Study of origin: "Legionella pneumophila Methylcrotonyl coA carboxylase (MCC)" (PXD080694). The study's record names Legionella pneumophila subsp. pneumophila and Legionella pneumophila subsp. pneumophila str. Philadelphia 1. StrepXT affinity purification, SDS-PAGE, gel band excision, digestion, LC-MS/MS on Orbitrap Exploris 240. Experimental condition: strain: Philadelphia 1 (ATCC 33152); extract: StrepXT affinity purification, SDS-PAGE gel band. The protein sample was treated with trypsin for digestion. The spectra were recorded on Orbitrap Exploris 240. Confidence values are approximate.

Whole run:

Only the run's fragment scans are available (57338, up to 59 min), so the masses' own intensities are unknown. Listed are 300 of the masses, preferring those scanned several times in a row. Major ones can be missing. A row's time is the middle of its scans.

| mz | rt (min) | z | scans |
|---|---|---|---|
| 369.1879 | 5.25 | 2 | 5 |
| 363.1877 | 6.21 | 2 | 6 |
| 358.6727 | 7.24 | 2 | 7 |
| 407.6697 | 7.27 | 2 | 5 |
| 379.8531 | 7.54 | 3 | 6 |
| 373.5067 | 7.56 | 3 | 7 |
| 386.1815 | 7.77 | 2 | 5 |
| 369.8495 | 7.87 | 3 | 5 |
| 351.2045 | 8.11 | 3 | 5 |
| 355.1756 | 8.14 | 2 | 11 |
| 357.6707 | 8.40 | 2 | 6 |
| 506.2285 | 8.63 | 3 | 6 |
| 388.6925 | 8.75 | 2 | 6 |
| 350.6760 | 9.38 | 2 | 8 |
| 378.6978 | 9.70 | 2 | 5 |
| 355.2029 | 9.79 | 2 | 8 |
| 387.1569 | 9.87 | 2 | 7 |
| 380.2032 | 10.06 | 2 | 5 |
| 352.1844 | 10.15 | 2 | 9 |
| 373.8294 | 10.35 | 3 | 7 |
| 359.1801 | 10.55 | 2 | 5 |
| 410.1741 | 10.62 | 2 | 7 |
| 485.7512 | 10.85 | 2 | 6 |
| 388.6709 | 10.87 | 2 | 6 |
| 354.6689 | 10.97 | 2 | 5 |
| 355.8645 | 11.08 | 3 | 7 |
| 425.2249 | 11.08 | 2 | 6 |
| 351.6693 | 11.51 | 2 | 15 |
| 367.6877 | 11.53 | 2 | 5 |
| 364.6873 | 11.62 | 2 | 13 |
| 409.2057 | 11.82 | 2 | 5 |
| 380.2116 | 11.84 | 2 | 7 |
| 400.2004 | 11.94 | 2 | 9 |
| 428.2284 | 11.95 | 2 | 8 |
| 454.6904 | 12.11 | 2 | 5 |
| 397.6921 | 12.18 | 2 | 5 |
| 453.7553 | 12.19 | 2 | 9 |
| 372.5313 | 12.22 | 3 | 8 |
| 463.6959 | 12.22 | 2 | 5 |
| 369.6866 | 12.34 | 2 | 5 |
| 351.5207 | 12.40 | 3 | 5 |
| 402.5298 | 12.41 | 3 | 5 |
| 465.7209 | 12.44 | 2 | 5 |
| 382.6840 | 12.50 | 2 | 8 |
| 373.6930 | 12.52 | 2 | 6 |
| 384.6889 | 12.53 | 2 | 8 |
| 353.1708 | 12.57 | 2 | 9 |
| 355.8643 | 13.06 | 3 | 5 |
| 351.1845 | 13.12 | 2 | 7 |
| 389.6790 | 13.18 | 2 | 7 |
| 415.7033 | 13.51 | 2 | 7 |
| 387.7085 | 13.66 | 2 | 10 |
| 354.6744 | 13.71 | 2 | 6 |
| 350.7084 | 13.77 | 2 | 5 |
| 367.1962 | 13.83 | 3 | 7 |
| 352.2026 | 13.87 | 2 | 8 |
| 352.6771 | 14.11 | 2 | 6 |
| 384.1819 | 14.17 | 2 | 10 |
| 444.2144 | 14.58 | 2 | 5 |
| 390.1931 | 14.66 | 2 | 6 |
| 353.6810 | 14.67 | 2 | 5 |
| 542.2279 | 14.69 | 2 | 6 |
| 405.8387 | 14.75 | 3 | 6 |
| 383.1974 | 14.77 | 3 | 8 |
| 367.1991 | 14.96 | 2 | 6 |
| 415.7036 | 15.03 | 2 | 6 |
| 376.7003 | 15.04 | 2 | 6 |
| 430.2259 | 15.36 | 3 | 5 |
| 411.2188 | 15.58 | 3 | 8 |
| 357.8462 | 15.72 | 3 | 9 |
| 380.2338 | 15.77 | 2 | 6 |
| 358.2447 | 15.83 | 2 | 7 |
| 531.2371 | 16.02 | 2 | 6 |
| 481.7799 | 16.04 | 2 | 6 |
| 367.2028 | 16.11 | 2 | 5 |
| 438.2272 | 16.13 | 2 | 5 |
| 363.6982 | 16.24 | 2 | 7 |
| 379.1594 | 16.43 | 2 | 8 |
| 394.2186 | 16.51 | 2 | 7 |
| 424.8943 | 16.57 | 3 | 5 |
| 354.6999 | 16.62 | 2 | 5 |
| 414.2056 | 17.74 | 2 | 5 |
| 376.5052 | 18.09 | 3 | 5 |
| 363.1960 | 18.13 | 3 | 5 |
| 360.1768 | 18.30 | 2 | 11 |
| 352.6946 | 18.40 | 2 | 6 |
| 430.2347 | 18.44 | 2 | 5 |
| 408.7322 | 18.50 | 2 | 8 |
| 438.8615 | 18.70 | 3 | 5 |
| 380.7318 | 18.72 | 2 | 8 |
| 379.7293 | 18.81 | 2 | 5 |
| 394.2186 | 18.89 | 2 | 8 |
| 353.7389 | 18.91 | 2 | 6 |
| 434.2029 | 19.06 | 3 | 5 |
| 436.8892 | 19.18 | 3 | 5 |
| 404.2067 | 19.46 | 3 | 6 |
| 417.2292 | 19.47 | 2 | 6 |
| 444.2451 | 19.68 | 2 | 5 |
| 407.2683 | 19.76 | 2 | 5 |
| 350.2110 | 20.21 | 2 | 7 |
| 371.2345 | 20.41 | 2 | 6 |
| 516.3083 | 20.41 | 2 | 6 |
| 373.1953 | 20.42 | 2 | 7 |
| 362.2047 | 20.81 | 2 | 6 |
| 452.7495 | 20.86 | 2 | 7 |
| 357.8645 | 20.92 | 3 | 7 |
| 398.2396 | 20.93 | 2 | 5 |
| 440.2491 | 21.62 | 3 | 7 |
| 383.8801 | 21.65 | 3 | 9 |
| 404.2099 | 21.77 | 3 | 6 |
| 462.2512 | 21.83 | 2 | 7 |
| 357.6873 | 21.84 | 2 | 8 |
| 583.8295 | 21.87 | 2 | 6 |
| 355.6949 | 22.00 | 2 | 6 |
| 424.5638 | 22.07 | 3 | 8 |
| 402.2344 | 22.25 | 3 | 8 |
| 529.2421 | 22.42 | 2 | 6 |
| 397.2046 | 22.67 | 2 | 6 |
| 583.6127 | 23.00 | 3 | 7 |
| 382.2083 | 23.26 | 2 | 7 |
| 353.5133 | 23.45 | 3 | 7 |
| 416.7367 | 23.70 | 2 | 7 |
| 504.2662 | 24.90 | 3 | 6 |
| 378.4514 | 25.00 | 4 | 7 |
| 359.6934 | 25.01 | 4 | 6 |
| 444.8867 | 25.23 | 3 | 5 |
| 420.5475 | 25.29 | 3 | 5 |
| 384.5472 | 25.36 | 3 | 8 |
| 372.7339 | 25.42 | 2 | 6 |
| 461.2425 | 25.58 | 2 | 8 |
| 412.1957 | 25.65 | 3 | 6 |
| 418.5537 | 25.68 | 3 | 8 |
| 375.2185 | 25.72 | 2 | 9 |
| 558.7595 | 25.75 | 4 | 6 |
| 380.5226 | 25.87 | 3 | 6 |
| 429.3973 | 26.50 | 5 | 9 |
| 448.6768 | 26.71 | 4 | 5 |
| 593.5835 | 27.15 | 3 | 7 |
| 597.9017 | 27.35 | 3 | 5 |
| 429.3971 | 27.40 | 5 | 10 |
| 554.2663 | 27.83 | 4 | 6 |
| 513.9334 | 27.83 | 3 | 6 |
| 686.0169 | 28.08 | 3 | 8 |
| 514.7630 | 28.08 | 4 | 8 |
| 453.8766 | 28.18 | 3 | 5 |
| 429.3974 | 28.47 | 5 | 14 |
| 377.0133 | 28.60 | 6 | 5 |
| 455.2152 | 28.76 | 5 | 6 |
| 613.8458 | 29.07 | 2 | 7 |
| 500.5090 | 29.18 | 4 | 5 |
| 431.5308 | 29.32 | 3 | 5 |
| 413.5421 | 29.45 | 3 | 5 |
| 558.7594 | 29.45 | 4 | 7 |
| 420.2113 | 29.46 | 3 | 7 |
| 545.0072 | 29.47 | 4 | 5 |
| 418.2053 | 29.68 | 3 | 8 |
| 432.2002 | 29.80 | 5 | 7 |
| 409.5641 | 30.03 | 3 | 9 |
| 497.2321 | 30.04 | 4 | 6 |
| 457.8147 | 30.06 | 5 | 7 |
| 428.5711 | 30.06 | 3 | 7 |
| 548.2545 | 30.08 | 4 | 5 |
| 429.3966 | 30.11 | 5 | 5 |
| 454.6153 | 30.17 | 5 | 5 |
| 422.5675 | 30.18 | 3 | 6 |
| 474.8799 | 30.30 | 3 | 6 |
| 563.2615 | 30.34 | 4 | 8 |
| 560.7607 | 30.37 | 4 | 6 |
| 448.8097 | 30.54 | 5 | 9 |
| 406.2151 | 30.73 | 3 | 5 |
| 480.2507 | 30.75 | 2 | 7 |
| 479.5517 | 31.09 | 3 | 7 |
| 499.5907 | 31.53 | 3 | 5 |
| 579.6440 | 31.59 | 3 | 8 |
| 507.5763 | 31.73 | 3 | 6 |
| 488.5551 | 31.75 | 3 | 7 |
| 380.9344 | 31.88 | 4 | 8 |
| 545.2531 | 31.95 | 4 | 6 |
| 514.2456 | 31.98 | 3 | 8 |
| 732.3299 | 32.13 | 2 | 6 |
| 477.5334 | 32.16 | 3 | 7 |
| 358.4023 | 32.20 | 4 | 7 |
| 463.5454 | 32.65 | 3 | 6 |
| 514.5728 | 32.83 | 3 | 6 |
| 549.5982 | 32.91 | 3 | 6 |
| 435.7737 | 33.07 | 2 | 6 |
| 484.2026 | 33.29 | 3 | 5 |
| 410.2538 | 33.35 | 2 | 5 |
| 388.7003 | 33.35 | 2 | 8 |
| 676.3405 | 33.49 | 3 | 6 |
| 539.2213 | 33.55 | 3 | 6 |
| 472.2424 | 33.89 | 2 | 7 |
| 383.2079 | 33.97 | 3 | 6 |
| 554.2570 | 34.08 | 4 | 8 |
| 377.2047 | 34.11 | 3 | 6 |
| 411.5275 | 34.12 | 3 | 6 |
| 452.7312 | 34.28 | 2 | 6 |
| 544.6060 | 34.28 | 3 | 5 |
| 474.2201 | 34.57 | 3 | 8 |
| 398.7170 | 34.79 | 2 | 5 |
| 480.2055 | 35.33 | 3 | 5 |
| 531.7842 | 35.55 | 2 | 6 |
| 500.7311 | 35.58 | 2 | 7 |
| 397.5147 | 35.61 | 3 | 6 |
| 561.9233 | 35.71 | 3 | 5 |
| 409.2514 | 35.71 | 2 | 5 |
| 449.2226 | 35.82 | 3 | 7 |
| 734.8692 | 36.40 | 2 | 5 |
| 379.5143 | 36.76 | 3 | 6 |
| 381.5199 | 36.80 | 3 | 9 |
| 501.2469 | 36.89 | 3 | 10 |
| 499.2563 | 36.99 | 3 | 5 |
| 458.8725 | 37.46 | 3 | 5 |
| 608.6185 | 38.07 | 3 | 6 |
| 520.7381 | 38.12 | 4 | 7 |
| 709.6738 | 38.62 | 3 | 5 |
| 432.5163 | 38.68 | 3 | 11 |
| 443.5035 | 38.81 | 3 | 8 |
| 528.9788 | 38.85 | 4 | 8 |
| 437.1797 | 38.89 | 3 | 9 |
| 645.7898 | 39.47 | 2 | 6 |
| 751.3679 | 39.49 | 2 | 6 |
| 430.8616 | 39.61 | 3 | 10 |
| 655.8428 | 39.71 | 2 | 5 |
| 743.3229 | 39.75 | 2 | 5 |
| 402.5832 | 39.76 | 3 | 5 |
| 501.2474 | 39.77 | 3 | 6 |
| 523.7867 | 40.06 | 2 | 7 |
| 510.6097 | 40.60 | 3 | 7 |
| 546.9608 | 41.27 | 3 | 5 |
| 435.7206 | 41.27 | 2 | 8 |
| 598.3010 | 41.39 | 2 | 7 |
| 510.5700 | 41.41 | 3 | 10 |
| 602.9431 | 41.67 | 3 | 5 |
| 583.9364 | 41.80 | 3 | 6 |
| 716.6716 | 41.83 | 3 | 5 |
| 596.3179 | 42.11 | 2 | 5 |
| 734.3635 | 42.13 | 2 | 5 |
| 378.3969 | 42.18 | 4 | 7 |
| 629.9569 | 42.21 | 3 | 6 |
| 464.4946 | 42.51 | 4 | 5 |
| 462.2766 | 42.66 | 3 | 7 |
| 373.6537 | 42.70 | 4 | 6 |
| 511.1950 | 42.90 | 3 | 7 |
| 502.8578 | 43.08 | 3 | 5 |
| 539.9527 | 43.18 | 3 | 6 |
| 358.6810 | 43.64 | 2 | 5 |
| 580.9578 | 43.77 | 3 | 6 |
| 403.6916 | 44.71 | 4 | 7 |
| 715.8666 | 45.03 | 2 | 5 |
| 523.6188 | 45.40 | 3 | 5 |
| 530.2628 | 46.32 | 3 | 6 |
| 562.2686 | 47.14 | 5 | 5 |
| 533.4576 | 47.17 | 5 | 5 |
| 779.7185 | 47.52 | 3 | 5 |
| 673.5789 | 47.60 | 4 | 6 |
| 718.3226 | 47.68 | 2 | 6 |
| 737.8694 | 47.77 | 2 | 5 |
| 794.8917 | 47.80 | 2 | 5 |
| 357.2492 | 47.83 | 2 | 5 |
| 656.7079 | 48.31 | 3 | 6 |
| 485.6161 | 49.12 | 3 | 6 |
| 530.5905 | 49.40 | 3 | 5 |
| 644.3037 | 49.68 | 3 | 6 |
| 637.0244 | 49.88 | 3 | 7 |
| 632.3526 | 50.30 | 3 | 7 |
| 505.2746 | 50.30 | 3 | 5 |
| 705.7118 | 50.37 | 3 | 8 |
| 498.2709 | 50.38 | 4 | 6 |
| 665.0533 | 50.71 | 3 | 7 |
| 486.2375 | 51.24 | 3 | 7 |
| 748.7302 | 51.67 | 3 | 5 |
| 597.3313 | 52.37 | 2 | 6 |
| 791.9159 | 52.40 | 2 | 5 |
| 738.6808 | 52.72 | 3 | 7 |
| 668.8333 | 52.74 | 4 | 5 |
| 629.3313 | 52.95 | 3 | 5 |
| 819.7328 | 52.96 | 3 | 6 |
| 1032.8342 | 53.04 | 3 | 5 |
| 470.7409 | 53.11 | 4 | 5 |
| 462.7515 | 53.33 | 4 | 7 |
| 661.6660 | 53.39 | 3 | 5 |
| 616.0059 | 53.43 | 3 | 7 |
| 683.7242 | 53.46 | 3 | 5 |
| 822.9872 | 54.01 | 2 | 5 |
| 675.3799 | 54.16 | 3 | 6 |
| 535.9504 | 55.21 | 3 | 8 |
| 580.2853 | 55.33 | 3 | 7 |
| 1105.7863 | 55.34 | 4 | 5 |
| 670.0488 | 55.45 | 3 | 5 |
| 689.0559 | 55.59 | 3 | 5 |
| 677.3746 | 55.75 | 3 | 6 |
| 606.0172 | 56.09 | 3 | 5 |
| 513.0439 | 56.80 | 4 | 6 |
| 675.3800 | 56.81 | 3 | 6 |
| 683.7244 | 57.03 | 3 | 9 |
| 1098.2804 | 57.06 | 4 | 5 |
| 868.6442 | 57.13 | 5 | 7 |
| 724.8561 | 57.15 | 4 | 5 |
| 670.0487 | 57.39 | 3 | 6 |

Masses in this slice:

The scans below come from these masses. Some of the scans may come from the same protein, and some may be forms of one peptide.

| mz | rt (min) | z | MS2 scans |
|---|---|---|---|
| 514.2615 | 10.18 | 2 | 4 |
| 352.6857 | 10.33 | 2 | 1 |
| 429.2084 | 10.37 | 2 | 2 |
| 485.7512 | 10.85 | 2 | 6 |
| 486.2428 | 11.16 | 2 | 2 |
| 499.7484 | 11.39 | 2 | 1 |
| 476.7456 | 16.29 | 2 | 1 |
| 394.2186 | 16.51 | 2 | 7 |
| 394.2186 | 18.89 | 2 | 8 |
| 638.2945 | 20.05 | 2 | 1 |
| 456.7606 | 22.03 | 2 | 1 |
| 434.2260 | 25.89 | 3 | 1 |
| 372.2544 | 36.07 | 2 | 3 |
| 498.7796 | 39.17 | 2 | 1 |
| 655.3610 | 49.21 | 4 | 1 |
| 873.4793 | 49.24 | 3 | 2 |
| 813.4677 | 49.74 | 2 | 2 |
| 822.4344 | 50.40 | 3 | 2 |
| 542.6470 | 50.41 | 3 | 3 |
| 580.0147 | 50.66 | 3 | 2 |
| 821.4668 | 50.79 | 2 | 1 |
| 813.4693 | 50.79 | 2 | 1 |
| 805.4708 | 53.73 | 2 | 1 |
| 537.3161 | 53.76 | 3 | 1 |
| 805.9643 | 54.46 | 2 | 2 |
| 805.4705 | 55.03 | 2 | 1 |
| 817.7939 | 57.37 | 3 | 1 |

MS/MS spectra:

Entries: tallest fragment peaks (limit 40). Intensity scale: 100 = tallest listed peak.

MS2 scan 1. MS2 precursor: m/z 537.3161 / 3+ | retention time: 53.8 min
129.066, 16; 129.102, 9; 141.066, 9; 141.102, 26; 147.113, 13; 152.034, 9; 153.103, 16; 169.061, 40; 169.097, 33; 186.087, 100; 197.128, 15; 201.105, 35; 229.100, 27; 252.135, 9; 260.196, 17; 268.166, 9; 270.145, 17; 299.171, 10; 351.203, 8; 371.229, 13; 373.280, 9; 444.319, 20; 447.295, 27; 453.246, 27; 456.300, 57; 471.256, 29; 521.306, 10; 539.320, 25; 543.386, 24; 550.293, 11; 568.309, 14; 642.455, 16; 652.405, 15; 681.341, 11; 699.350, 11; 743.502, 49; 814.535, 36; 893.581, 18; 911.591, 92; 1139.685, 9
Best candidate: GQLTAPMPATVVAILK
Assignment confidence: almost certain, 99%
Protein: Biotin carboxylase (lpg1829, Q5ZUG9)
Fragment assignments:
186.087,b(2)
911.591,y(9)
456.300,y(9)^2
743.502,y(7)
169.061,b(2)-NH3
814.535,y(8)
201.105,internal PM-CO
169.097,internal AP
471.256,b(5)
229.100,internal PM
447.295,y(9)-H2O^2
453.246,b(5)-H2O
141.102,internal AP-CO
539.320,internal PATVVA
543.386,y(5)
444.319,y(4)
893.581,y(9)-H2O
270.145,internal TAP
260.196,y(2)
642.455,y(6)
568.309,b(6)
147.113,y(1)
371.229,internal ATVV
699.350,b(7)
550.293,b(6)-H2O
681.341,b(7)-H2O
299.171,b(3)
129.102,y(1)-H2O
252.135,internal TAP-H2O
373.280,y(3)
1139.685,y(11)

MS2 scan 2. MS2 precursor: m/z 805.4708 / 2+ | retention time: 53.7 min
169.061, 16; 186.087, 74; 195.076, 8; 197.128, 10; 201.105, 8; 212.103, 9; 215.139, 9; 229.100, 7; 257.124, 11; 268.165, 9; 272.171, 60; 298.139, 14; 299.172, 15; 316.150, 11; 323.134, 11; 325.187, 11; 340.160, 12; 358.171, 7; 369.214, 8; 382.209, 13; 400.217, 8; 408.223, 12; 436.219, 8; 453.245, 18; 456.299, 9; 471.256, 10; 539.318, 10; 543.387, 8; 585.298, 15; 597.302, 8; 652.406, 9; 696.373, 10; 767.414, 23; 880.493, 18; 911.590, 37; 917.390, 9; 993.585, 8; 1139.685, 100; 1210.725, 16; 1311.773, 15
The same neutral mass as scan 1, in a different charge state and at about the same time. The peaks in common include that scan's b(2), b(3), b(5), y(5), y(9), y(9)^2 and y(11).
Best candidate: GQLTAPMPATVVAILK
Assignment confidence: highly likely, 90%
Protein: Biotin carboxylase (lpg1829, Q5ZUG9)
Fragment assignments:
1139.685,y(11)
186.087,b(2)
911.590,y(9)
453.245,b(5)-H2O
169.061,b(2)-NH3
1210.725,y(12)
1311.773,y(13)
299.172,b(3)
382.209,b(4)-H2O
539.318,internal PATVVA
197.128,internal LT-H2O
471.256,b(5)
456.299,y(9)^2
215.139,internal LT
597.302,internal PMPATV
369.214,internal PATV
400.217,b(4)
543.387,y(5)
201.105,internal PM-CO
229.100,internal PM

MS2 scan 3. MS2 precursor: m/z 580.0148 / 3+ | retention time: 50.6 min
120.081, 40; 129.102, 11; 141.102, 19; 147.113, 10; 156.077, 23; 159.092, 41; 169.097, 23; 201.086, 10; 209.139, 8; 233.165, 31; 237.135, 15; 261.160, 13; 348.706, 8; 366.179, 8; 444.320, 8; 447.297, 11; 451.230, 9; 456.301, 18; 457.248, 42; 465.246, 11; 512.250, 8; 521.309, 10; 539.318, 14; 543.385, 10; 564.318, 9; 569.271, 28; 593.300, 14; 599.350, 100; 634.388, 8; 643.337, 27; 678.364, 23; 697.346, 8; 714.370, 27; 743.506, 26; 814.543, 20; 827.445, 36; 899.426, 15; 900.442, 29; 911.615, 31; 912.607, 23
Against scan 2, the neutral mass is about 128.10 Da heavier. The peaks in common include scan 2's y(5) and y(9)^2. Moved by the same mass: scan 2's b(5) to 599.350 (b(6) here).
Best candidate: KGQLTAPMPATVVAILK
Assignment confidence: almost certain, 99%
Protein: Biotin carboxylase (lpg1829, Q5ZUG9)
Fragment assignments:
599.350,b(6)
827.445,b(8)
743.506,y(7)
169.097,b(2)-NH3
814.543,y(8)
456.301,y(9)^2
539.318,internal PATVVA
447.297,y(9)-H2O^2
129.102,y(1)-H2O
543.385,y(5)
147.113,y(1)
444.320,y(4)
348.706,b(7)^2

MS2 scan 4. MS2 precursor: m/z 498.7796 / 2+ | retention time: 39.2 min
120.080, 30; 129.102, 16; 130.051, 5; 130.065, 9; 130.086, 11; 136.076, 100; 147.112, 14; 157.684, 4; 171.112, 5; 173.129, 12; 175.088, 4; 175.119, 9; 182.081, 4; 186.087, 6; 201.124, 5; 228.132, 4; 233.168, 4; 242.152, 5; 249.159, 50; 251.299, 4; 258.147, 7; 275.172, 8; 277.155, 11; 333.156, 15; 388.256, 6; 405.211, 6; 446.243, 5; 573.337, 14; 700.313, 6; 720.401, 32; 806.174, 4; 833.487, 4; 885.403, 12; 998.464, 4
Best candidate: YLFGQIQK
Assignment confidence: almost certain, 99%
Protein: pyruvate decarboxylase (lpg1155, Q5ZWD0)
Fragment assignments:
136.076,Y immonium
249.159,a(2)
720.401,y(6)
120.080,F immonium
129.102,y(1)-H2O
333.156,internal FGQ
147.112,y(1)
573.337,y(5)
130.086,y(1)-NH3
277.155,b(2)
275.172,y(2)
258.147,y(2)-NH3
186.087,internal GQ
388.256,y(3)
242.152,internal QI
446.243,internal LFGQ
833.487,y(7)

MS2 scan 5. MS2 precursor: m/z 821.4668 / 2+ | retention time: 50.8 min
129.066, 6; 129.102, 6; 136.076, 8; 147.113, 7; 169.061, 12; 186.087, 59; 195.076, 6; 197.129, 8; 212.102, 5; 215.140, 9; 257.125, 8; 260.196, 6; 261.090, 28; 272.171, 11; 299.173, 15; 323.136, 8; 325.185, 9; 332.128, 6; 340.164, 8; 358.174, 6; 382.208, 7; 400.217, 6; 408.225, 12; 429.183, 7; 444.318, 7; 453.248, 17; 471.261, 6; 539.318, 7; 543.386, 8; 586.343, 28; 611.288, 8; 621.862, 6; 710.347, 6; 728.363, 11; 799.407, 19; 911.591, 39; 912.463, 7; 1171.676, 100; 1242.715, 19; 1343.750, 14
Against scan 2, this peptide measures about 31.99 Da heavier. The peaks in common include that scan's b(2), b(3), b(4), b(5), y(5) and y(9). Moved by the same mass: scan 2's y(11) to 1171.676, y(12) to 1242.715, y(13) to 1343.750.
Best candidate: GQLTAP(ox)M(ox)PATVVAILK
Assignment confidence: more likely than not, 75%
Close rivals: another sequence or form [less likely, 25%]
Protein: Biotin carboxylase (lpg1829, Q5ZUG9), if the peptide is right
Fragment assignments:
1171.676,y(11)
186.087,b(2)
911.591,y(9)
261.090,internal P(ox)M(ox)
586.343,y(11)^2
1242.715,y(12)
453.248,b(5)-H2O
299.173,b(3)
1343.750,y(13)
169.061,b(2)-NH3
215.140,internal LT
543.386,y(5)
197.129,internal LT-H2O
539.318,internal PATVVA
444.318,y(4)
382.208,b(4)-H2O
147.113,y(1)
429.183,internal AP(ox)M(ox)P
129.102,y(1)-H2O
400.217,b(4)
260.196,y(2)
621.862,y(12)^2
471.261,b(5)
332.128,internal AP(ox)M(ox)

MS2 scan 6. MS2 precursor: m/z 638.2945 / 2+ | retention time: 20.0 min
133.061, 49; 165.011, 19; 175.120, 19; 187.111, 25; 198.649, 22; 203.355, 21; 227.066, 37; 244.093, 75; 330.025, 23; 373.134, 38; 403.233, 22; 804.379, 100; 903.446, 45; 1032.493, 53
Best candidate: DQEVSQADVER
Assignment confidence: almost certain, 99%
Protein: Cell division protein FtsA (ftsA, Q5ZSA9)
Fragment assignments:
804.379,y(7)
244.093,b(2)
1032.493,y(9)
903.446,y(8)
373.134,b(3)
227.066,b(2)-NH3
403.233,y(3)
175.120,y(1)

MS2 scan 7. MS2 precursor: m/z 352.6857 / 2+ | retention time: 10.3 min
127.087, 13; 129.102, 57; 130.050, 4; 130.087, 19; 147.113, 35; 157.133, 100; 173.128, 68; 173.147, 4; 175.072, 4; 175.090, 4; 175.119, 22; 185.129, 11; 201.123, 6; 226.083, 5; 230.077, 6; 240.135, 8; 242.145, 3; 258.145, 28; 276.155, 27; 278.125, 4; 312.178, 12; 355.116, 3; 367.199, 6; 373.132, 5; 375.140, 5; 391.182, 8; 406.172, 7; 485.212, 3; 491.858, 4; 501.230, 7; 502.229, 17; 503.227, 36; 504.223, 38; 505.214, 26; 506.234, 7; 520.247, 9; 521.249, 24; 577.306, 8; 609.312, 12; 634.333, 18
Best candidate: none found

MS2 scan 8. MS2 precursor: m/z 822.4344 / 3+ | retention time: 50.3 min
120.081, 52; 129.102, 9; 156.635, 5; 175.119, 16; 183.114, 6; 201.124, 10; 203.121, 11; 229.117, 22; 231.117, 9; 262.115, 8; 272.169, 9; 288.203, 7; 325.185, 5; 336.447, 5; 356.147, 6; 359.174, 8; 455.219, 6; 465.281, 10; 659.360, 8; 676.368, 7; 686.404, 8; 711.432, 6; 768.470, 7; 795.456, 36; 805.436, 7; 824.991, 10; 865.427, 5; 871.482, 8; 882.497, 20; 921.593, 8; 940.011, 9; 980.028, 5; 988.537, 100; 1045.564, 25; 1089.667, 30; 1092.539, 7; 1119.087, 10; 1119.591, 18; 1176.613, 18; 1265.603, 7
Best candidate: none found

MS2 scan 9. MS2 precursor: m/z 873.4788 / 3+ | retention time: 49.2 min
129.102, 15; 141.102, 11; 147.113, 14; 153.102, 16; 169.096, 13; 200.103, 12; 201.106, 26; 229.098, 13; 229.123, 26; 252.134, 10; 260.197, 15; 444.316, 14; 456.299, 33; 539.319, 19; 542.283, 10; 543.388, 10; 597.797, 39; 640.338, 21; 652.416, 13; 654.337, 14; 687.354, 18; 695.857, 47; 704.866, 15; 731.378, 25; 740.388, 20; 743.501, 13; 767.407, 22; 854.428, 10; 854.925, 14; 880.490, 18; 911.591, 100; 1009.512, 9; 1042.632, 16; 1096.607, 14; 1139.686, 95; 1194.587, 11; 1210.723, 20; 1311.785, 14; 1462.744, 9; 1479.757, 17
Best candidate: LDAQTSAHK(cam)GQLTAPMPATVVAILK
Assignment confidence: about even, 40%
Close rivals: LDAQTSAH(cam)KGQLTAPMPATVVAILK [less likely, 25%]; another sequence or form [less likely, 35%]
Localization is not certain.
Protein: Biotin carboxylase (lpg1829, Q5ZUG9), if the peptide is right
Fragment assignments, assuming the first:
911.591,y(9)
1139.686,y(11)
695.857,b(13)-H2O^2
597.797,b(11)^2
456.299,y(9)^2
731.378,b(14)-H2O^2
740.388,b(14)^2
1210.723,y(12)
539.319,internal PATVVA
1479.757,b(14)
1042.632,y(10)
704.866,b(13)^2
260.197,y(2)
129.102,y(1)-H2O
147.113,y(1)
444.316,y(4)
854.925,b(16)^2 isotope
654.337,b(12)^2
169.096,internal AP
743.501,y(7)
200.103,internal AQ
1194.587,b(11)
141.102,internal AP-CO
854.428,b(16)^2
543.388,y(5)
1009.512,b(9)

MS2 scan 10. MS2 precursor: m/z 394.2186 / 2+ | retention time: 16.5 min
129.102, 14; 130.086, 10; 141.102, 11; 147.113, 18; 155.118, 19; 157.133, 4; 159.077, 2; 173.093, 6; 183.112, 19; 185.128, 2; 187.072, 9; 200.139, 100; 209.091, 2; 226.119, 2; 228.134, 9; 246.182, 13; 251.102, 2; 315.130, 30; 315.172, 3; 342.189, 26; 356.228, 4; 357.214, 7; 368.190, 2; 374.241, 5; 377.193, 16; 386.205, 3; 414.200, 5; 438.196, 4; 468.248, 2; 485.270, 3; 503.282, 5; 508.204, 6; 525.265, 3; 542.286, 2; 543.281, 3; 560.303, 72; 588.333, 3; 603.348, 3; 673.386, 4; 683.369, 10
Best candidate: NIGEQVK
Assignment confidence: almost certain, 98%
Protein: Biotin carboxylase (lpg1829, Q5ZUG9)
Fragment assignments:
200.139,a(2)
560.303,y(5)
315.130,internal GEQ
147.113,y(1)
129.102,y(1)-H2O
246.182,y(2)
130.086,y(1)-NH3
228.134,b(2)
187.072,internal GE
357.214,y(3)-NH3
374.241,y(3)
414.200,b(4)
503.282,y(4)
673.386,y(6)
356.228,y(3)-H2O
386.205,a(4)
485.270,y(4)-H2O
543.281,y(5)-NH3
159.077,internal GE-CO

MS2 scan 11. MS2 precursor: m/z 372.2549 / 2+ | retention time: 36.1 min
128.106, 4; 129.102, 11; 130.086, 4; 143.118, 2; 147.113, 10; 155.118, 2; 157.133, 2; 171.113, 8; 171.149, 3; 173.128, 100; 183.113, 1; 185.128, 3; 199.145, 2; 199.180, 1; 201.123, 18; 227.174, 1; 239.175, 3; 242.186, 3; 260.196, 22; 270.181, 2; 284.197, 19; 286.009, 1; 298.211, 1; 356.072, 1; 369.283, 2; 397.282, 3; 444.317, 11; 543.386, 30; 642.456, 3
Against scan 1, the neutral mass is about 866.43 Da lighter. Recurring here: scan 1's y(1), y(2), y(4), y(5) and y(6).
Best candidate: TVVAILK
Assignment confidence: almost certain, 99%
Protein: Biotin carboxylase (lpg1829, Q5ZUG9)
Fragment assignments:
173.128,a(2)
543.386,y(5)
260.196,y(2)
284.197,internal VAI
201.123,b(2)
129.102,y(1)-H2O
444.317,y(4)
147.113,y(1)
171.113,internal VA
130.086,y(1)-NH3
642.456,y(6)
185.128,internal AI
397.282,internal VAIL
242.186,y(2)-H2O
171.149,internal VV-CO
157.133,internal AI-CO
270.181,internal VVA
143.118,internal VA-CO
199.145,internal VV
298.211,internal AIL
183.113,b(2)-H2O
227.174,internal IL
199.180,internal IL-CO

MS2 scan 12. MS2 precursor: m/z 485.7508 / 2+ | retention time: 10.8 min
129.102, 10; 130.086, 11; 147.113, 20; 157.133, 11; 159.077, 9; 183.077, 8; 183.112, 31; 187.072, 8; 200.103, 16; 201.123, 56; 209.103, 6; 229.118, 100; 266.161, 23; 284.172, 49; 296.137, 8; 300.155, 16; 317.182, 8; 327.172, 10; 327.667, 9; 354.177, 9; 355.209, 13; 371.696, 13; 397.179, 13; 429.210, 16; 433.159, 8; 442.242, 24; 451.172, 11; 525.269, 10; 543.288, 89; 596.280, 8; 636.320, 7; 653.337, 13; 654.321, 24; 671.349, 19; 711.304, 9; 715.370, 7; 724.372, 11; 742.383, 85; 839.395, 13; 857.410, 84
Best candidate: LDAQTSAHK
Assignment confidence: almost certain, 99%
Protein: Biotin carboxylase (lpg1829, Q5ZUG9)
Fragment assignments:
229.118,b(2)
543.288,y(5)
742.383,y(7)
857.410,y(8)
201.123,a(2)
284.172,y(2)
654.321,y(6)-NH3
442.242,y(4)
266.161,y(2)-H2O
147.113,y(1)
671.349,y(6)
200.103,internal AQ
300.155,b(3)
429.210,y(8)^2
653.337,y(6)-H2O
839.395,y(8)-H2O
355.209,y(3)
371.696,y(7)^2
724.372,y(7)-H2O
130.086,y(1)-NH3
327.172,y(6)-H2O^2
129.102,y(1)-H2O
327.667,y(6)-NH3^2
159.077,internal SA
296.137,internal SAH
187.072,internal DA
209.103,internal AH

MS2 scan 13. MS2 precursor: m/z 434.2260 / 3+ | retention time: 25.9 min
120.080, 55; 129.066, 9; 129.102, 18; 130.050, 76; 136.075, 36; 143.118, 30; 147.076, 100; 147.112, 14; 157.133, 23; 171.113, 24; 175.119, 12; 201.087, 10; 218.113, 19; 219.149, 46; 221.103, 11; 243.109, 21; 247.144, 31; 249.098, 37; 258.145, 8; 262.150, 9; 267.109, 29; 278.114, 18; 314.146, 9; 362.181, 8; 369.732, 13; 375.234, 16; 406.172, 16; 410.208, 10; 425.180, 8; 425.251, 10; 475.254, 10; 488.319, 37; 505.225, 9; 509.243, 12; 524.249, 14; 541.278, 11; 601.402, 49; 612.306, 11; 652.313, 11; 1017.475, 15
Best candidate: VAIGANYHVNDK
Assignment confidence: about even, 45%
Close rivals: VALGANYHVNDK [about even, 45%]
Leucine and isoleucine cannot be told apart here.
Protein: Long chain fatty acid transporter (lpg1810, Q5ZUI8)
Fragment assignments, assuming the first:
136.075,Y immonium
143.118,a(2)
171.113,b(2)
129.102,y(1)-H2O
1017.475,y(9)
147.112,y(1)
509.243,y(9)^2
612.306,y(5)
475.254,y(4)

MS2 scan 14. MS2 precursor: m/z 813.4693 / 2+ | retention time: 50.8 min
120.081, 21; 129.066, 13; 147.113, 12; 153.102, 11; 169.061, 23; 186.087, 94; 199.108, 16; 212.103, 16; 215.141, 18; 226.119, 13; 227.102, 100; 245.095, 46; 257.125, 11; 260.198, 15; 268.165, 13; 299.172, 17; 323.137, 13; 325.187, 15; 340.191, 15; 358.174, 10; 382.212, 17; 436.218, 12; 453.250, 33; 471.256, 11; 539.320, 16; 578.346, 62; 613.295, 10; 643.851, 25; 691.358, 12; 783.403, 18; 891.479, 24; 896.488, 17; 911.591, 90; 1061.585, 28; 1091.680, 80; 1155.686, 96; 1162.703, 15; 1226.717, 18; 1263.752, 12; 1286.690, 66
Against scan 2, this peptide measures about 16.00 Da heavier. The peaks in common include that scan's b(2), b(3), b(5) and y(9). Moved by the same mass: scan 2's y(11) to 1155.686, y(12) to 1226.717.
Best candidate: GQLTAPM(ox)PATVVAILK
Assignment confidence: highly likely, 90%
Protein: Biotin carboxylase (lpg1829, Q5ZUG9)
Fragment assignments:
1155.686,y(11)
186.087,b(2)
911.591,y(9)
1091.680,y(11)-CH4SO
578.346,y(11)^2
245.095,internal PM(ox)
453.250,b(5)-H2O
169.061,b(2)-NH3
1226.717,y(12)
215.141,internal LT
382.212,b(4)-H2O
299.172,b(3)
539.320,internal PATVVA
260.198,y(2)
147.113,y(1)
471.256,b(5)

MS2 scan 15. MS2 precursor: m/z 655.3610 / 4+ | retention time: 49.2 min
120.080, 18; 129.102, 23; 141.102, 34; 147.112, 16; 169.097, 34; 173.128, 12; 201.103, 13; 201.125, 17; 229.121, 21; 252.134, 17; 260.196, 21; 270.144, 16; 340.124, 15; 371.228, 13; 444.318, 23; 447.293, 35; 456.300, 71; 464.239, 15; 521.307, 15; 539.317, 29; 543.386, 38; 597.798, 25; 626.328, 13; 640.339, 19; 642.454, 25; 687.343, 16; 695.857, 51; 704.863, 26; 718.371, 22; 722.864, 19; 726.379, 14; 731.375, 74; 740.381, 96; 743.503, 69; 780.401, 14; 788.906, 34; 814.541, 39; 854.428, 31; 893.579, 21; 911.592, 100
Best candidate: LDAQTSAHK(cam)GQLTAPMPATVVAILK
Assignment confidence: about even, 40%
Close rivals: LDAQTSAH(cam)KGQLTAPMPATVVAILK [less likely, 25%]; another sequence or form [less likely, 35%]
Localization is not certain.
Protein: Biotin carboxylase (lpg1829, Q5ZUG9), if the peptide is right
Fragment assignments, assuming the first:
911.592,y(9)
740.381,b(14)^2
731.375,b(14)-H2O^2
456.300,y(9)^2
743.503,y(7)
695.857,b(13)-H2O^2
814.541,y(8)
543.386,y(5)
447.293,y(9)-H2O^2
169.097,internal AP
788.906,b(15)^2
141.102,internal AP-CO
854.428,b(16)^2
539.317,internal PATVVA
704.863,b(13)^2
597.798,b(11)^2
642.454,y(6)
444.318,y(4)
129.102,y(1)-H2O
260.196,y(2)
893.579,y(9)-H2O
229.121,b(2)
201.125,a(2)
252.134,internal TAP-H2O
147.112,y(1)
270.144,internal TAP
780.401,b(15)-NH3^2
371.228,internal ATVV

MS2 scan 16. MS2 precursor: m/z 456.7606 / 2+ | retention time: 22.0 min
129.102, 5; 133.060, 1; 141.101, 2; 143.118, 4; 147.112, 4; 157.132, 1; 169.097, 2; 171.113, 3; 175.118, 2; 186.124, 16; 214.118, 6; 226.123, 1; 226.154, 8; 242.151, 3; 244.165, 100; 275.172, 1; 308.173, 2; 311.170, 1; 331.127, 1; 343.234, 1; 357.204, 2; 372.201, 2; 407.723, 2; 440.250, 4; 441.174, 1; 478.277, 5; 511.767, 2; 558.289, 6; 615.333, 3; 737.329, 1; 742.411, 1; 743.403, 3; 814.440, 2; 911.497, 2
Best candidate: AVAIPADQK
Assignment confidence: highly likely, 90%
Protein: Cell division protein FtsA (ftsA, Q5ZSA9)
Fragment assignments:
558.289,y(5)
129.102,y(1)-H2O
143.118,a(2)
147.112,y(1)
171.113,b(2)
242.151,b(3)
742.411,y(7)
275.172,y(2)

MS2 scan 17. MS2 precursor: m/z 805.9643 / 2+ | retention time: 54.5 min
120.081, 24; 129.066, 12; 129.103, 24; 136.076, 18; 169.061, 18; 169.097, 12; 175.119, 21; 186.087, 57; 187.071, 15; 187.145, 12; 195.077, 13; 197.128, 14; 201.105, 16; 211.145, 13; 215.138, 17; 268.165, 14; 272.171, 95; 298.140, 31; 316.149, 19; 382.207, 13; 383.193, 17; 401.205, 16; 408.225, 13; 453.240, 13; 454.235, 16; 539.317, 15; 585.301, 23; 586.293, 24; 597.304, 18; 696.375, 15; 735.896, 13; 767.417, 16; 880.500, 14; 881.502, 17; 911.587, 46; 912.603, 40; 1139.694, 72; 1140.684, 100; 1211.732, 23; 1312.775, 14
Best candidate: no peptide assigned

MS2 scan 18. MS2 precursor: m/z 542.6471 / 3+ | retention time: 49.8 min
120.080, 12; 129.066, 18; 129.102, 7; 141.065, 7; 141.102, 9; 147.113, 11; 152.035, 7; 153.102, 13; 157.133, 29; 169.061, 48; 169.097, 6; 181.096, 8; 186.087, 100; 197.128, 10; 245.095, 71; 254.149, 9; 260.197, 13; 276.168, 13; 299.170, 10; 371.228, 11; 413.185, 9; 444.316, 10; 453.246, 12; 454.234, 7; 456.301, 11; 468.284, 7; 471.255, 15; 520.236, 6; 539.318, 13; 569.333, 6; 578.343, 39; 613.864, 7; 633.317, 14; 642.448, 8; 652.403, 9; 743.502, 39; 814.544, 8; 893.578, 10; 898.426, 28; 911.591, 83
The same neutral mass as scan 14, at another charge. Shared peaks include scan 14's b(2), b(3), b(5), y(1), y(2), y(9) and y(11)^2.
Best candidate: GQLTAPM(ox)PATVVAILK
Assignment confidence: almost certain, 98%
Protein: Biotin carboxylase (lpg1829, Q5ZUG9)
Fragment assignments:
186.087,b(2)
911.591,y(9)
245.095,internal PM(ox)
169.061,b(2)-NH3
578.343,y(11)^2
743.502,y(7)
471.255,b(5)
539.318,internal PATVVA
260.197,y(2)
453.246,b(5)-H2O
371.228,internal ATVV
147.113,y(1)
456.301,y(9)^2
893.578,y(9)-H2O
299.170,b(3)
444.316,y(4)
141.102,internal AP-CO
413.185,internal APM(ox)P
814.544,y(8)
642.448,y(6)
613.864,y(12)^2
129.102,y(1)-H2O
454.234,b(5)-NH3
468.284,internal PATVV
569.333,y(11)-H2O^2
169.097,internal AP

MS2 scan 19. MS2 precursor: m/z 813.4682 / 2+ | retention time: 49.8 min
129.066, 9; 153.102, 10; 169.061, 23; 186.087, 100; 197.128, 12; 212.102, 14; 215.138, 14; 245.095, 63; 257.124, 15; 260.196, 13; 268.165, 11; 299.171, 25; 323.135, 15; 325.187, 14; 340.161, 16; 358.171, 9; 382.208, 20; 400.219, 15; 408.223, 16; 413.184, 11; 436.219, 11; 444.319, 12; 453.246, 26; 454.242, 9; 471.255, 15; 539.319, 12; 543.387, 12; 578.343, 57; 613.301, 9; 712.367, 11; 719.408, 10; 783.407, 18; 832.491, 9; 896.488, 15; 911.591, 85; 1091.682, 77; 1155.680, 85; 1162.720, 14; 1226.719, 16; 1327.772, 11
Same precursor as scan 14. The peaks in common include scan 14's b(2), b(3), b(5), y(2), y(9), y(11), y(11)^2 and y(12).
Best candidate: GQLTAPM(ox)PATVVAILK
Assignment confidence: almost certain, 99%
Protein: Biotin carboxylase (lpg1829, Q5ZUG9)
Fragment assignments:
186.087,b(2)
911.591,y(9)
1155.680,y(11)
1091.682,y(11)-CH4SO
245.095,internal PM(ox)
578.343,y(11)^2
453.246,b(5)-H2O
299.171,b(3)
169.061,b(2)-NH3
382.208,b(4)-H2O
1226.719,y(12)
400.219,b(4)
471.255,b(5)
1162.720,y(12)-CH4SO
215.138,internal LT
260.196,y(2)
444.319,y(4)
539.319,internal PATVVA
543.387,y(5)
197.128,internal LT-H2O
413.184,internal APM(ox)P
1327.772,y(13)
613.301,internal PM(ox)PATV

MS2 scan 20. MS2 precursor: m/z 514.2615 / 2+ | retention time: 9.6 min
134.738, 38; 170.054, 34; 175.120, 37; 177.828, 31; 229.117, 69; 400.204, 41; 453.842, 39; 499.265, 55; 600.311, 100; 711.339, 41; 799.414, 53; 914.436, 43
Relative to scan 12, the neutral mass is about 57.02 Da heavier. Shared peaks include scan 12's b(2). Shifted by that mass, divided by the ion's charge: that scan's y(4) to 499.265, y(5) to 600.311, y(7) to 799.414, y(7)^2 to 400.204, y(8) to 914.436.
Best candidate: LDAQTSAH(cam)K
Assignment confidence: about even, 60%
Close rivals: LDAQTSAHK(cam) [less likely, 10%]; another sequence or form [less likely, 30%]
Localization is not certain.
Protein: Biotin carboxylase (lpg1829, Q5ZUG9), if the peptide is right
Fragment assignments, assuming the first:
600.311,y(5)
229.117,b(2)
499.265,y(4)
799.414,y(7)
914.436,y(8)
711.339,y(6)-NH3
400.204,y(7)^2

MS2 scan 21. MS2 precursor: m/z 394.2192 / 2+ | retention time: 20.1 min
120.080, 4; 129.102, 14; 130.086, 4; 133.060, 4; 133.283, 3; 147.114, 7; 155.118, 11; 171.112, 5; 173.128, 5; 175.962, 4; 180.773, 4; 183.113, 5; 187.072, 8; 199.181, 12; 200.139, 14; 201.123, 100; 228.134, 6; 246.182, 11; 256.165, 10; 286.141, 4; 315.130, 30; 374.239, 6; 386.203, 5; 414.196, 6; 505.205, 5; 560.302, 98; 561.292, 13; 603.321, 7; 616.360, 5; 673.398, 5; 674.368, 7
The same precursor as scan 10, but 4 min later. The peaks in common include scan 10's b(2), b(4), y(1), y(2), y(3), y(5) and y(6).
Best candidate: NIGEQVK
Assignment confidence: almost certain, 98%
Protein: Biotin carboxylase (lpg1829, Q5ZUG9)
Fragment assignments:
560.302,y(5)
315.130,internal GEQ
200.139,a(2)
129.102,y(1)-H2O
246.182,y(2)
147.114,y(1)
374.239,y(3)
414.196,b(4)
228.134,b(2)
673.398,y(6)
386.203,a(4)
130.086,y(1)-NH3

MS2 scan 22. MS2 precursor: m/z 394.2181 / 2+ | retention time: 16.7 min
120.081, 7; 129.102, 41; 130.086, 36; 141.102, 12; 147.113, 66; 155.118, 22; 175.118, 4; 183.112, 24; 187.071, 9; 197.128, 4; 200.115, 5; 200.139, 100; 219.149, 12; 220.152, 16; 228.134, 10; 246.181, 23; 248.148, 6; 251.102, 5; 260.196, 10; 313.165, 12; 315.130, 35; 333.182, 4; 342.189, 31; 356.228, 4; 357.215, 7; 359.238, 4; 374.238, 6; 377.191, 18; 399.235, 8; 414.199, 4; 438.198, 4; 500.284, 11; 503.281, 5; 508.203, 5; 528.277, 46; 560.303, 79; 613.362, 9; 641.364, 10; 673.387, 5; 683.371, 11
Same precursor as scan 10 and at about the same time. The peaks in common include that scan's b(2), b(4), y(1), y(2), y(3), y(4), y(5) and y(6).
Best candidate: NIGEQVK
Assignment confidence: almost certain, 99%
Protein: Biotin carboxylase (lpg1829, Q5ZUG9)
Fragment assignments:
200.139,a(2)
560.303,y(5)
147.113,y(1)
129.102,y(1)-H2O
130.086,y(1)-NH3
315.130,internal GEQ
246.181,y(2)
228.134,b(2)
187.071,internal GE
357.215,y(3)-NH3
374.238,y(3)
503.281,y(4)
673.387,y(6)
414.199,b(4)
356.228,y(3)-H2O

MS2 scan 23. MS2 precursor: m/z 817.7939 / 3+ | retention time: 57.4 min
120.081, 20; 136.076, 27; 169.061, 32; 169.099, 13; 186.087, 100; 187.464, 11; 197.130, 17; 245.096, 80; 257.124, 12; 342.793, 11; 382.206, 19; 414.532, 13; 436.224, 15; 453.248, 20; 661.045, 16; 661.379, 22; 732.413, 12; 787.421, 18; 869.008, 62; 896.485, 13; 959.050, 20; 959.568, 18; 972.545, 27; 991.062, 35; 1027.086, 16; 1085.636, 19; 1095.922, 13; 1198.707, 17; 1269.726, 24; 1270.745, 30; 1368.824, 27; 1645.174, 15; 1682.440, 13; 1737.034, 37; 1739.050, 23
Best candidate: GQLTAPM(ox)PATVVAILK(cam)NIGEQVK
Assignment confidence: less likely, 35%
Close rivals: GQLTAP(ox)MPATVVAILK(cam)NIGEQVK [less likely, 5%]; another sequence or form [about even, 60%]
Localization is not certain.
Protein: Biotin carboxylase (lpg1829, Q5ZUG9), if the peptide is right
Fragment assignments, assuming the first:
186.087,b(2)
245.096,internal PM(ox)
869.008,y(16)^2
1737.034,y(16)
991.062,y(18)^2
169.061,b(2)-NH3
1368.824,y(12)
972.545,y(8)
453.248,b(5)-H2O
1085.636,y(9)
382.206,b(4)-H2O
787.421,y(7)
1198.707,y(10)
169.099,internal AP

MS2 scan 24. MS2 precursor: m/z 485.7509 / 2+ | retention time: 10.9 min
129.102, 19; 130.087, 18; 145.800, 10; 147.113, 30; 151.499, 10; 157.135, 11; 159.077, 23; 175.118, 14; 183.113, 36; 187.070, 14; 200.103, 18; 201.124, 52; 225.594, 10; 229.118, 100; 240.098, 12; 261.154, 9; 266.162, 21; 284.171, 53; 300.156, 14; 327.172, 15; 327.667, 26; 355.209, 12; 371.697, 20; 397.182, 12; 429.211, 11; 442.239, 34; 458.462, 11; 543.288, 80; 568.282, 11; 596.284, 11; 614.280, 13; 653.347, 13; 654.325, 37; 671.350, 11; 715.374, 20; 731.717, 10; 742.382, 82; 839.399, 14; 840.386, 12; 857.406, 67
Same precursor as scan 12 and at about the same time. Recurring here: scan 12's y(3), y(4), y(5), y(6), y(7), y(7)^2, y(8) and y(8)^2.
Best candidate: LDAQTSAHK
Assignment confidence: almost certain, 99%
Protein: Biotin carboxylase (lpg1829, Q5ZUG9)
Fragment assignments:
229.118,b(2)
742.382,y(7)
543.288,y(5)
857.406,y(8)
284.171,y(2)
201.124,a(2)
654.325,y(6)-NH3
442.239,y(4)
147.113,y(1)
327.667,y(6)-NH3^2
159.077,internal SA
266.162,y(2)-H2O
371.697,y(7)^2
129.102,y(1)-H2O
130.087,y(1)-NH3
200.103,internal AQ
327.172,y(6)-H2O^2
300.156,b(3)
839.399,y(8)-H2O
187.070,internal DA
355.209,y(3)
840.386,y(8)-NH3
397.182,internal TSAH
429.211,y(8)^2
671.350,y(6)

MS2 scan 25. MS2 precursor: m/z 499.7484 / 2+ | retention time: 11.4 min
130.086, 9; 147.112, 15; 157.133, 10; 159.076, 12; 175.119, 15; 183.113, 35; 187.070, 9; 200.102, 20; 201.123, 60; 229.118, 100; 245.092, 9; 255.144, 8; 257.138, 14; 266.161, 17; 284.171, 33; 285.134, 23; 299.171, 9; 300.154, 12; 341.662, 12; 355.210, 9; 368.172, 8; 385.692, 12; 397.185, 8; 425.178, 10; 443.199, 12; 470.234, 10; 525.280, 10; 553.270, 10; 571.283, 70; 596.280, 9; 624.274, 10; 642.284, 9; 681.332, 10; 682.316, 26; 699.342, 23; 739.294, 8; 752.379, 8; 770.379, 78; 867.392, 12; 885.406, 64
Against scan 24, the neutral mass is about 28.00 Da heavier. Recurring here: scan 24's b(2), b(3), y(1), y(2) and y(3). Shifted by that mass, divided by the ion's charge: scan 24's y(4) to 470.234, y(5) to 571.283, y(6) to 699.342, y(7) to 770.379, y(7)^2 to 385.692.
Best candidate: LDAQTS(fo)AHK
Assignment confidence: highly likely, 85%
Close rivals: another sequence or form [less likely, 15%]
Protein: Biotin carboxylase (lpg1829, Q5ZUG9)
Fragment assignments:
229.118,b(2)
770.379,y(7)
571.283,y(5)
885.406,y(8)
201.123,a(2)
284.171,y(2)
682.316,y(6)-NH3
699.342,y(6)
200.102,internal AQ
266.161,y(2)-H2O
147.112,y(1)
159.076,internal DA-CO
341.662,y(6)-NH3^2
867.392,y(8)-H2O
385.692,y(7)^2
300.154,b(3)
470.234,y(4)
553.270,y(5)-H2O
681.332,y(6)-H2O
425.178,internal TS(fo)AH
187.070,internal DA
130.086,y(1)-NH3
355.210,y(3)

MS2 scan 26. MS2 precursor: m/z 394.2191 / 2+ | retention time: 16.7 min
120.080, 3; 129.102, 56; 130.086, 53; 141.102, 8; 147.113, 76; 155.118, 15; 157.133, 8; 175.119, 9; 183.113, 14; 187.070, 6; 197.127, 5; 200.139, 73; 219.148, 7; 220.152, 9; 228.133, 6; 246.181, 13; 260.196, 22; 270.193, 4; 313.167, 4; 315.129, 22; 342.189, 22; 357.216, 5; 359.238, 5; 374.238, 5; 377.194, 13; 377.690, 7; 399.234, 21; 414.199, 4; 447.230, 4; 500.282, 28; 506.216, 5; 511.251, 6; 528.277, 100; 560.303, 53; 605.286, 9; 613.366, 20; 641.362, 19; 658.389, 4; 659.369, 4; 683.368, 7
Same precursor as scan 21, but 3 min earlier. Shared peaks include scan 21's b(2), b(4), y(1), y(2), y(3) and y(5).
Best candidate: NIGEQVK
Assignment confidence: about even, 60%
Close rivals: another sequence or form [about even, 40%]
Protein: Biotin carboxylase (lpg1829, Q5ZUG9), if the peptide is right
Fragment assignments:
147.113,y(1)
200.139,a(2)
129.102,y(1)-H2O
560.303,y(5)
130.086,y(1)-NH3
315.129,internal GEQ
246.181,y(2)
228.133,b(2)
357.216,y(3)-NH3
374.238,y(3)
414.199,b(4)

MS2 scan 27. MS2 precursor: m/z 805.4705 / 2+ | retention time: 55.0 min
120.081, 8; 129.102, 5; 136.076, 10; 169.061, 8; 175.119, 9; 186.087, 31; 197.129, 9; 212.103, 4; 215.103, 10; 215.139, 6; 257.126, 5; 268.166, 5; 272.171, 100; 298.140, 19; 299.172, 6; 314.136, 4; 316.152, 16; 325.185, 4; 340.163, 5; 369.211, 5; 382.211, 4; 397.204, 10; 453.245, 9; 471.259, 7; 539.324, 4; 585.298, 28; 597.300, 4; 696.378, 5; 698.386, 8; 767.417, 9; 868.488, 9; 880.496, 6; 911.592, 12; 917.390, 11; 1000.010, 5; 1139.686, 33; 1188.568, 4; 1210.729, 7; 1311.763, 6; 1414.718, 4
Same neutral mass as scan 1, at another charge. The peaks in common include that scan's b(2), b(3), b(5), y(9) and y(11).
Best candidate: GQLTAPMPATVVAILK
Assignment confidence: highly likely, 90%
Protein: Biotin carboxylase (lpg1829, Q5ZUG9)
Fragment assignments:
1139.686,y(11)
186.087,b(2)
911.592,y(9)
453.245,b(5)-H2O
169.061,b(2)-NH3
1210.729,y(12)
471.259,b(5)
1311.763,y(13)
299.172,b(3)
129.102,y(1)-H2O
369.211,internal PATV
382.211,b(4)-H2O

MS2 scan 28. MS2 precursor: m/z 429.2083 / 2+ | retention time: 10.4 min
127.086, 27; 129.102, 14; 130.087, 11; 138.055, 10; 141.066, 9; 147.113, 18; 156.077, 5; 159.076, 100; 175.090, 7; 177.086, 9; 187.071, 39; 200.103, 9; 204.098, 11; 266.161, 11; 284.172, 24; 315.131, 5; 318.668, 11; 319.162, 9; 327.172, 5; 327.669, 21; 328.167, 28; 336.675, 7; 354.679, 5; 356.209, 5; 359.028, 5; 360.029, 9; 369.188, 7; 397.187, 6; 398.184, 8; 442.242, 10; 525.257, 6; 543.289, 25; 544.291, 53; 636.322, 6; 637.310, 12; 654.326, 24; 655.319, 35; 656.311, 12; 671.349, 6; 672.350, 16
Relative to scan 12, the neutral mass is about 113.09 Da lighter. Recurring here: scan 12's y(1), y(2), y(4), y(5) and y(6). Shifted by that mass: that scan's b(3) to 187.071 (b(2) here).
Best candidate: DAQTSAHK
Assignment confidence: almost certain, 99%
Protein: Biotin carboxylase (lpg1829, Q5ZUG9)
Fragment assignments:
159.076,a(2)
187.071,b(2)
543.289,y(5)
654.326,y(6)-NH3
284.172,y(2)
147.113,y(1)
129.102,y(1)-H2O
266.161,y(2)-H2O
130.087,y(1)-NH3
442.242,y(4)
200.103,internal AQ
671.349,y(6)
327.172,y(6)-H2O^2
315.131,b(3)

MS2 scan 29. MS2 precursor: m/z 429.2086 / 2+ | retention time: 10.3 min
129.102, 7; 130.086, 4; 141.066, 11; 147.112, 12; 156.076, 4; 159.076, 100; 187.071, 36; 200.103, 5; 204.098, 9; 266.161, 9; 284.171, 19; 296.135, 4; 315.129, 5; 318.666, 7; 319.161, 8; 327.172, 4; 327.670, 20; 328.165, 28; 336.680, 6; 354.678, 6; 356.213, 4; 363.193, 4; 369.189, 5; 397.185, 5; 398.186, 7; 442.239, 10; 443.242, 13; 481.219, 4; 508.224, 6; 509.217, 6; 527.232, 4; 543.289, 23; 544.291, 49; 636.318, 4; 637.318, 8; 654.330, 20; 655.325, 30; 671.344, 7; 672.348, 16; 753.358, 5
Same precursor as scan 28 and at about the same time. Shared peaks include that scan's b(2), b(3), y(1), y(2), y(4), y(5) and y(6).
Best candidate: DAQTSAHK
Assignment confidence: almost certain, 99%
Protein: Biotin carboxylase (lpg1829, Q5ZUG9)
Fragment assignments:
159.076,a(2)
187.071,b(2)
543.289,y(5)
284.171,y(2)
147.112,y(1)
442.239,y(4)
266.161,y(2)-H2O
671.344,y(6)
129.102,y(1)-H2O
200.103,internal AQ
397.185,internal TSAH
315.129,b(3)
327.172,y(6)-H2O^2
130.086,y(1)-NH3
296.135,internal SAH

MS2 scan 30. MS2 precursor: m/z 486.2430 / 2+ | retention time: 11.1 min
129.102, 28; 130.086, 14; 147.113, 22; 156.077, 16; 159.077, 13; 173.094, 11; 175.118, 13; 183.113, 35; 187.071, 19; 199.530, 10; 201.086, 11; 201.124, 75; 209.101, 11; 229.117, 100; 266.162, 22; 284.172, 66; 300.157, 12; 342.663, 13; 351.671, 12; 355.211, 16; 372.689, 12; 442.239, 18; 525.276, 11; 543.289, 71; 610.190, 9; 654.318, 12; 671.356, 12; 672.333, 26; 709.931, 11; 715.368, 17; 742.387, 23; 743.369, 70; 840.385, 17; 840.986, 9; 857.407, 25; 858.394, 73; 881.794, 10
Compared with scan 24, this peptide measures about 0.98 Da heavier. Shared peaks include that scan's b(2), b(3), y(1), y(2), y(3), y(4) and y(5). Moved by the same mass: scan 24's y(6) to 672.333, y(7) to 743.369, y(8) to 858.394.
Best candidate: LDAQ(deam)TSAHK
Assignment confidence: almost certain, 99%
Protein: Biotin carboxylase (lpg1829, Q5ZUG9)
Fragment assignments:
229.117,b(2)
201.124,a(2)
858.394,y(8)
543.289,y(5)
743.369,y(7)
284.172,y(2)
129.102,y(1)-H2O
672.333,y(6)
147.113,y(1)
266.162,y(2)-H2O
187.071,internal DA
442.239,y(4)
840.385,y(8)-H2O
355.211,y(3)
130.086,y(1)-NH3
159.077,internal SA
654.318,y(6)-H2O
300.157,b(3)
173.094,internal AQ(deam)-CO
201.086,internal AQ(deam)
525.276,y(5)-H2O
209.101,internal AH

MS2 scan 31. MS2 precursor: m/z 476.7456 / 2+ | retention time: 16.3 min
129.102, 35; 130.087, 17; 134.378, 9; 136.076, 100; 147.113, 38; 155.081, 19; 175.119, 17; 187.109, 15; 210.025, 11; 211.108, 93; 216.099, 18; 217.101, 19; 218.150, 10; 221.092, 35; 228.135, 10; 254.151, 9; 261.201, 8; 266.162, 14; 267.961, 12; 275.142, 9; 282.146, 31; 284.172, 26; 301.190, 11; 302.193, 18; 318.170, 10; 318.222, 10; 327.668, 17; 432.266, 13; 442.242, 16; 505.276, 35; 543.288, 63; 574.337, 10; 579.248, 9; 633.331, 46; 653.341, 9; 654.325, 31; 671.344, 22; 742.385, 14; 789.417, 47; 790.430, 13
Compared with scan 12, the neutral mass is about 18.01 Da lighter. Recurring here: that scan's y(1), y(2), y(4), y(5), y(6) and y(7). Moved by the same mass: scan 12's b(2) to 211.108, b(3) to 282.146.
Best candidate: LD(-h2o)AQTSAHK
Assignment confidence: highly likely, 90%
Protein: Biotin carboxylase (lpg1829, Q5ZUG9)
Fragment assignments:
211.108,b(2)
543.288,y(5)
147.113,y(1)
129.102,y(1)-H2O
282.146,b(3)
654.325,y(6)-NH3
284.172,y(2)
671.344,y(6)
130.087,y(1)-NH3
327.668,y(6)-NH3^2
442.242,y(4)
742.385,y(7)
266.162,y(2)-H2O
254.151,a(3)
653.341,y(6)-H2O

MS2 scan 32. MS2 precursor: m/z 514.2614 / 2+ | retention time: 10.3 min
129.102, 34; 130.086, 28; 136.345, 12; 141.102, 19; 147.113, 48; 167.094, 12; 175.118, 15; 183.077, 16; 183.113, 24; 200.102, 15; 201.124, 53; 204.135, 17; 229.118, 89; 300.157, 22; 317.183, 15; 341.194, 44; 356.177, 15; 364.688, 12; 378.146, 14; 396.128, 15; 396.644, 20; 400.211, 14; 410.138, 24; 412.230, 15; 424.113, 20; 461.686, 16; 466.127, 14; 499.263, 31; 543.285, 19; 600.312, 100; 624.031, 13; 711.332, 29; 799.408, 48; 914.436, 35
Against scan 24, the neutral mass is about 57.02 Da heavier. Shared peaks include that scan's b(2), b(3) and y(1). Moved by the same mass: that scan's y(2) to 341.194, y(3) to 412.230, y(4) to 499.263, y(5) to 600.312, y(7) to 799.408.
Best candidate: LDAQTSAH(cam)K
Assignment confidence: more likely than not, 75%
Close rivals: another sequence or form [less likely, 25%]
Protein: Biotin carboxylase (lpg1829, Q5ZUG9), if the peptide is right
Fragment assignments:
600.312,y(5)
229.118,b(2)
201.124,a(2)
147.113,y(1)
799.408,y(7)
341.194,y(2)
914.436,y(8)
129.102,y(1)-H2O
499.263,y(4)
130.086,y(1)-NH3
300.157,b(3)
200.102,internal AQ
412.230,y(3)
356.177,y(6)-NH3^2
400.211,y(7)^2
364.688,y(6)^2

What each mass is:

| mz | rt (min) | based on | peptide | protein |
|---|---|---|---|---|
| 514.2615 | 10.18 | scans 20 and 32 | LDAQTSAH(cam)K (uncertain) | Biotin carboxylase (Q5ZUG9), if the peptide is right |
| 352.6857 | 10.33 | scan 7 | unknown | - |
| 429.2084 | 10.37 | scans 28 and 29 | DAQTSAHK | Biotin carboxylase (Q5ZUG9) |
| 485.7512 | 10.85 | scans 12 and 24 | LDAQTSAHK | Biotin carboxylase (Q5ZUG9) |
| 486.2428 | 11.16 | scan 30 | LDAQ(deam)TSAHK | Biotin carboxylase (Q5ZUG9) |
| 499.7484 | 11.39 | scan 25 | LDAQTS(fo)AHK | Biotin carboxylase (Q5ZUG9) |
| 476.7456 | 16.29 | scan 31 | LD(-h2o)AQTSAHK | Biotin carboxylase (Q5ZUG9) |
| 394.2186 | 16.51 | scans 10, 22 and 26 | NIGEQVK | Biotin carboxylase (Q5ZUG9) |
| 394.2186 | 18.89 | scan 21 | NIGEQVK | Biotin carboxylase (Q5ZUG9) |
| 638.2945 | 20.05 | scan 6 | DQEVSQADVER | ftsA |
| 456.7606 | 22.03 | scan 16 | AVAIPADQK | ftsA |
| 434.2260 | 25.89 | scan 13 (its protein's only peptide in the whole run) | VAIGANYHVNDK (I or L uncertain) | Long chain fatty acid transporter (Q5ZUI8) (rests on one peptide) |
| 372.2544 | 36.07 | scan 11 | TVVAILK | Biotin carboxylase (Q5ZUG9) |
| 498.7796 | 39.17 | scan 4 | YLFGQIQK | pyruvate decarboxylase (Q5ZWD0) |
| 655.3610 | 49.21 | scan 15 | LDAQTSAHK(cam)GQLTAPMPATVVAILK (only a guess) | Biotin carboxylase (Q5ZUG9), if the peptide is right |
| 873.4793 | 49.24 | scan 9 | LDAQTSAHK(cam)GQLTAPMPATVVAILK (only a guess) | Biotin carboxylase (Q5ZUG9), if the peptide is right |
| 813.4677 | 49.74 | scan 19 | GQLTAPM(ox)PATVVAILK | Biotin carboxylase (Q5ZUG9) |
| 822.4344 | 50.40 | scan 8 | unknown | - |
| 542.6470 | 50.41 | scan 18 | GQLTAPM(ox)PATVVAILK | Biotin carboxylase (Q5ZUG9) |
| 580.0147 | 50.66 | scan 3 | KGQLTAPMPATVVAILK | Biotin carboxylase (Q5ZUG9) |
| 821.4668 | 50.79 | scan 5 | GQLTAP(ox)M(ox)PATVVAILK (uncertain) | Biotin carboxylase (Q5ZUG9), if the peptide is right |
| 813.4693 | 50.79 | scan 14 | GQLTAPM(ox)PATVVAILK | Biotin carboxylase (Q5ZUG9) |
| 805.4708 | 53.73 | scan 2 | GQLTAPMPATVVAILK | Biotin carboxylase (Q5ZUG9) |
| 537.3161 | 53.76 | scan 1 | GQLTAPMPATVVAILK | Biotin carboxylase (Q5ZUG9) |
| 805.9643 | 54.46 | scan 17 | unknown | - |
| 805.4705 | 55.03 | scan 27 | GQLTAPMPATVVAILK | Biotin carboxylase (Q5ZUG9) |
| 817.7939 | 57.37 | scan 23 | GQLTAPM(ox)PATVVAILK(cam)NIGEQVK (only a guess) | Biotin carboxylase (Q5ZUG9), if the peptide is right |

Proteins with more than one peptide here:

- Scans 1, 2, 3, 10, 11, 12, 14, 18, 19, 21, 22, 24, 25, 27, 28, 29, 30 and 31: 6 peptides of Biotin carboxylase (lpg1829, Q5ZUG9). These scans cover residues 596-627 of its 677 residues. Scans 5, 9, 15, 20, 23, 26 and 32 may belong here too.
- Scans 6 and 16: 2 peptides of Cell division protein FtsA (ftsA, Q5ZSA9). These scans cover residues 109-119 and 126-134 of its 420 residues.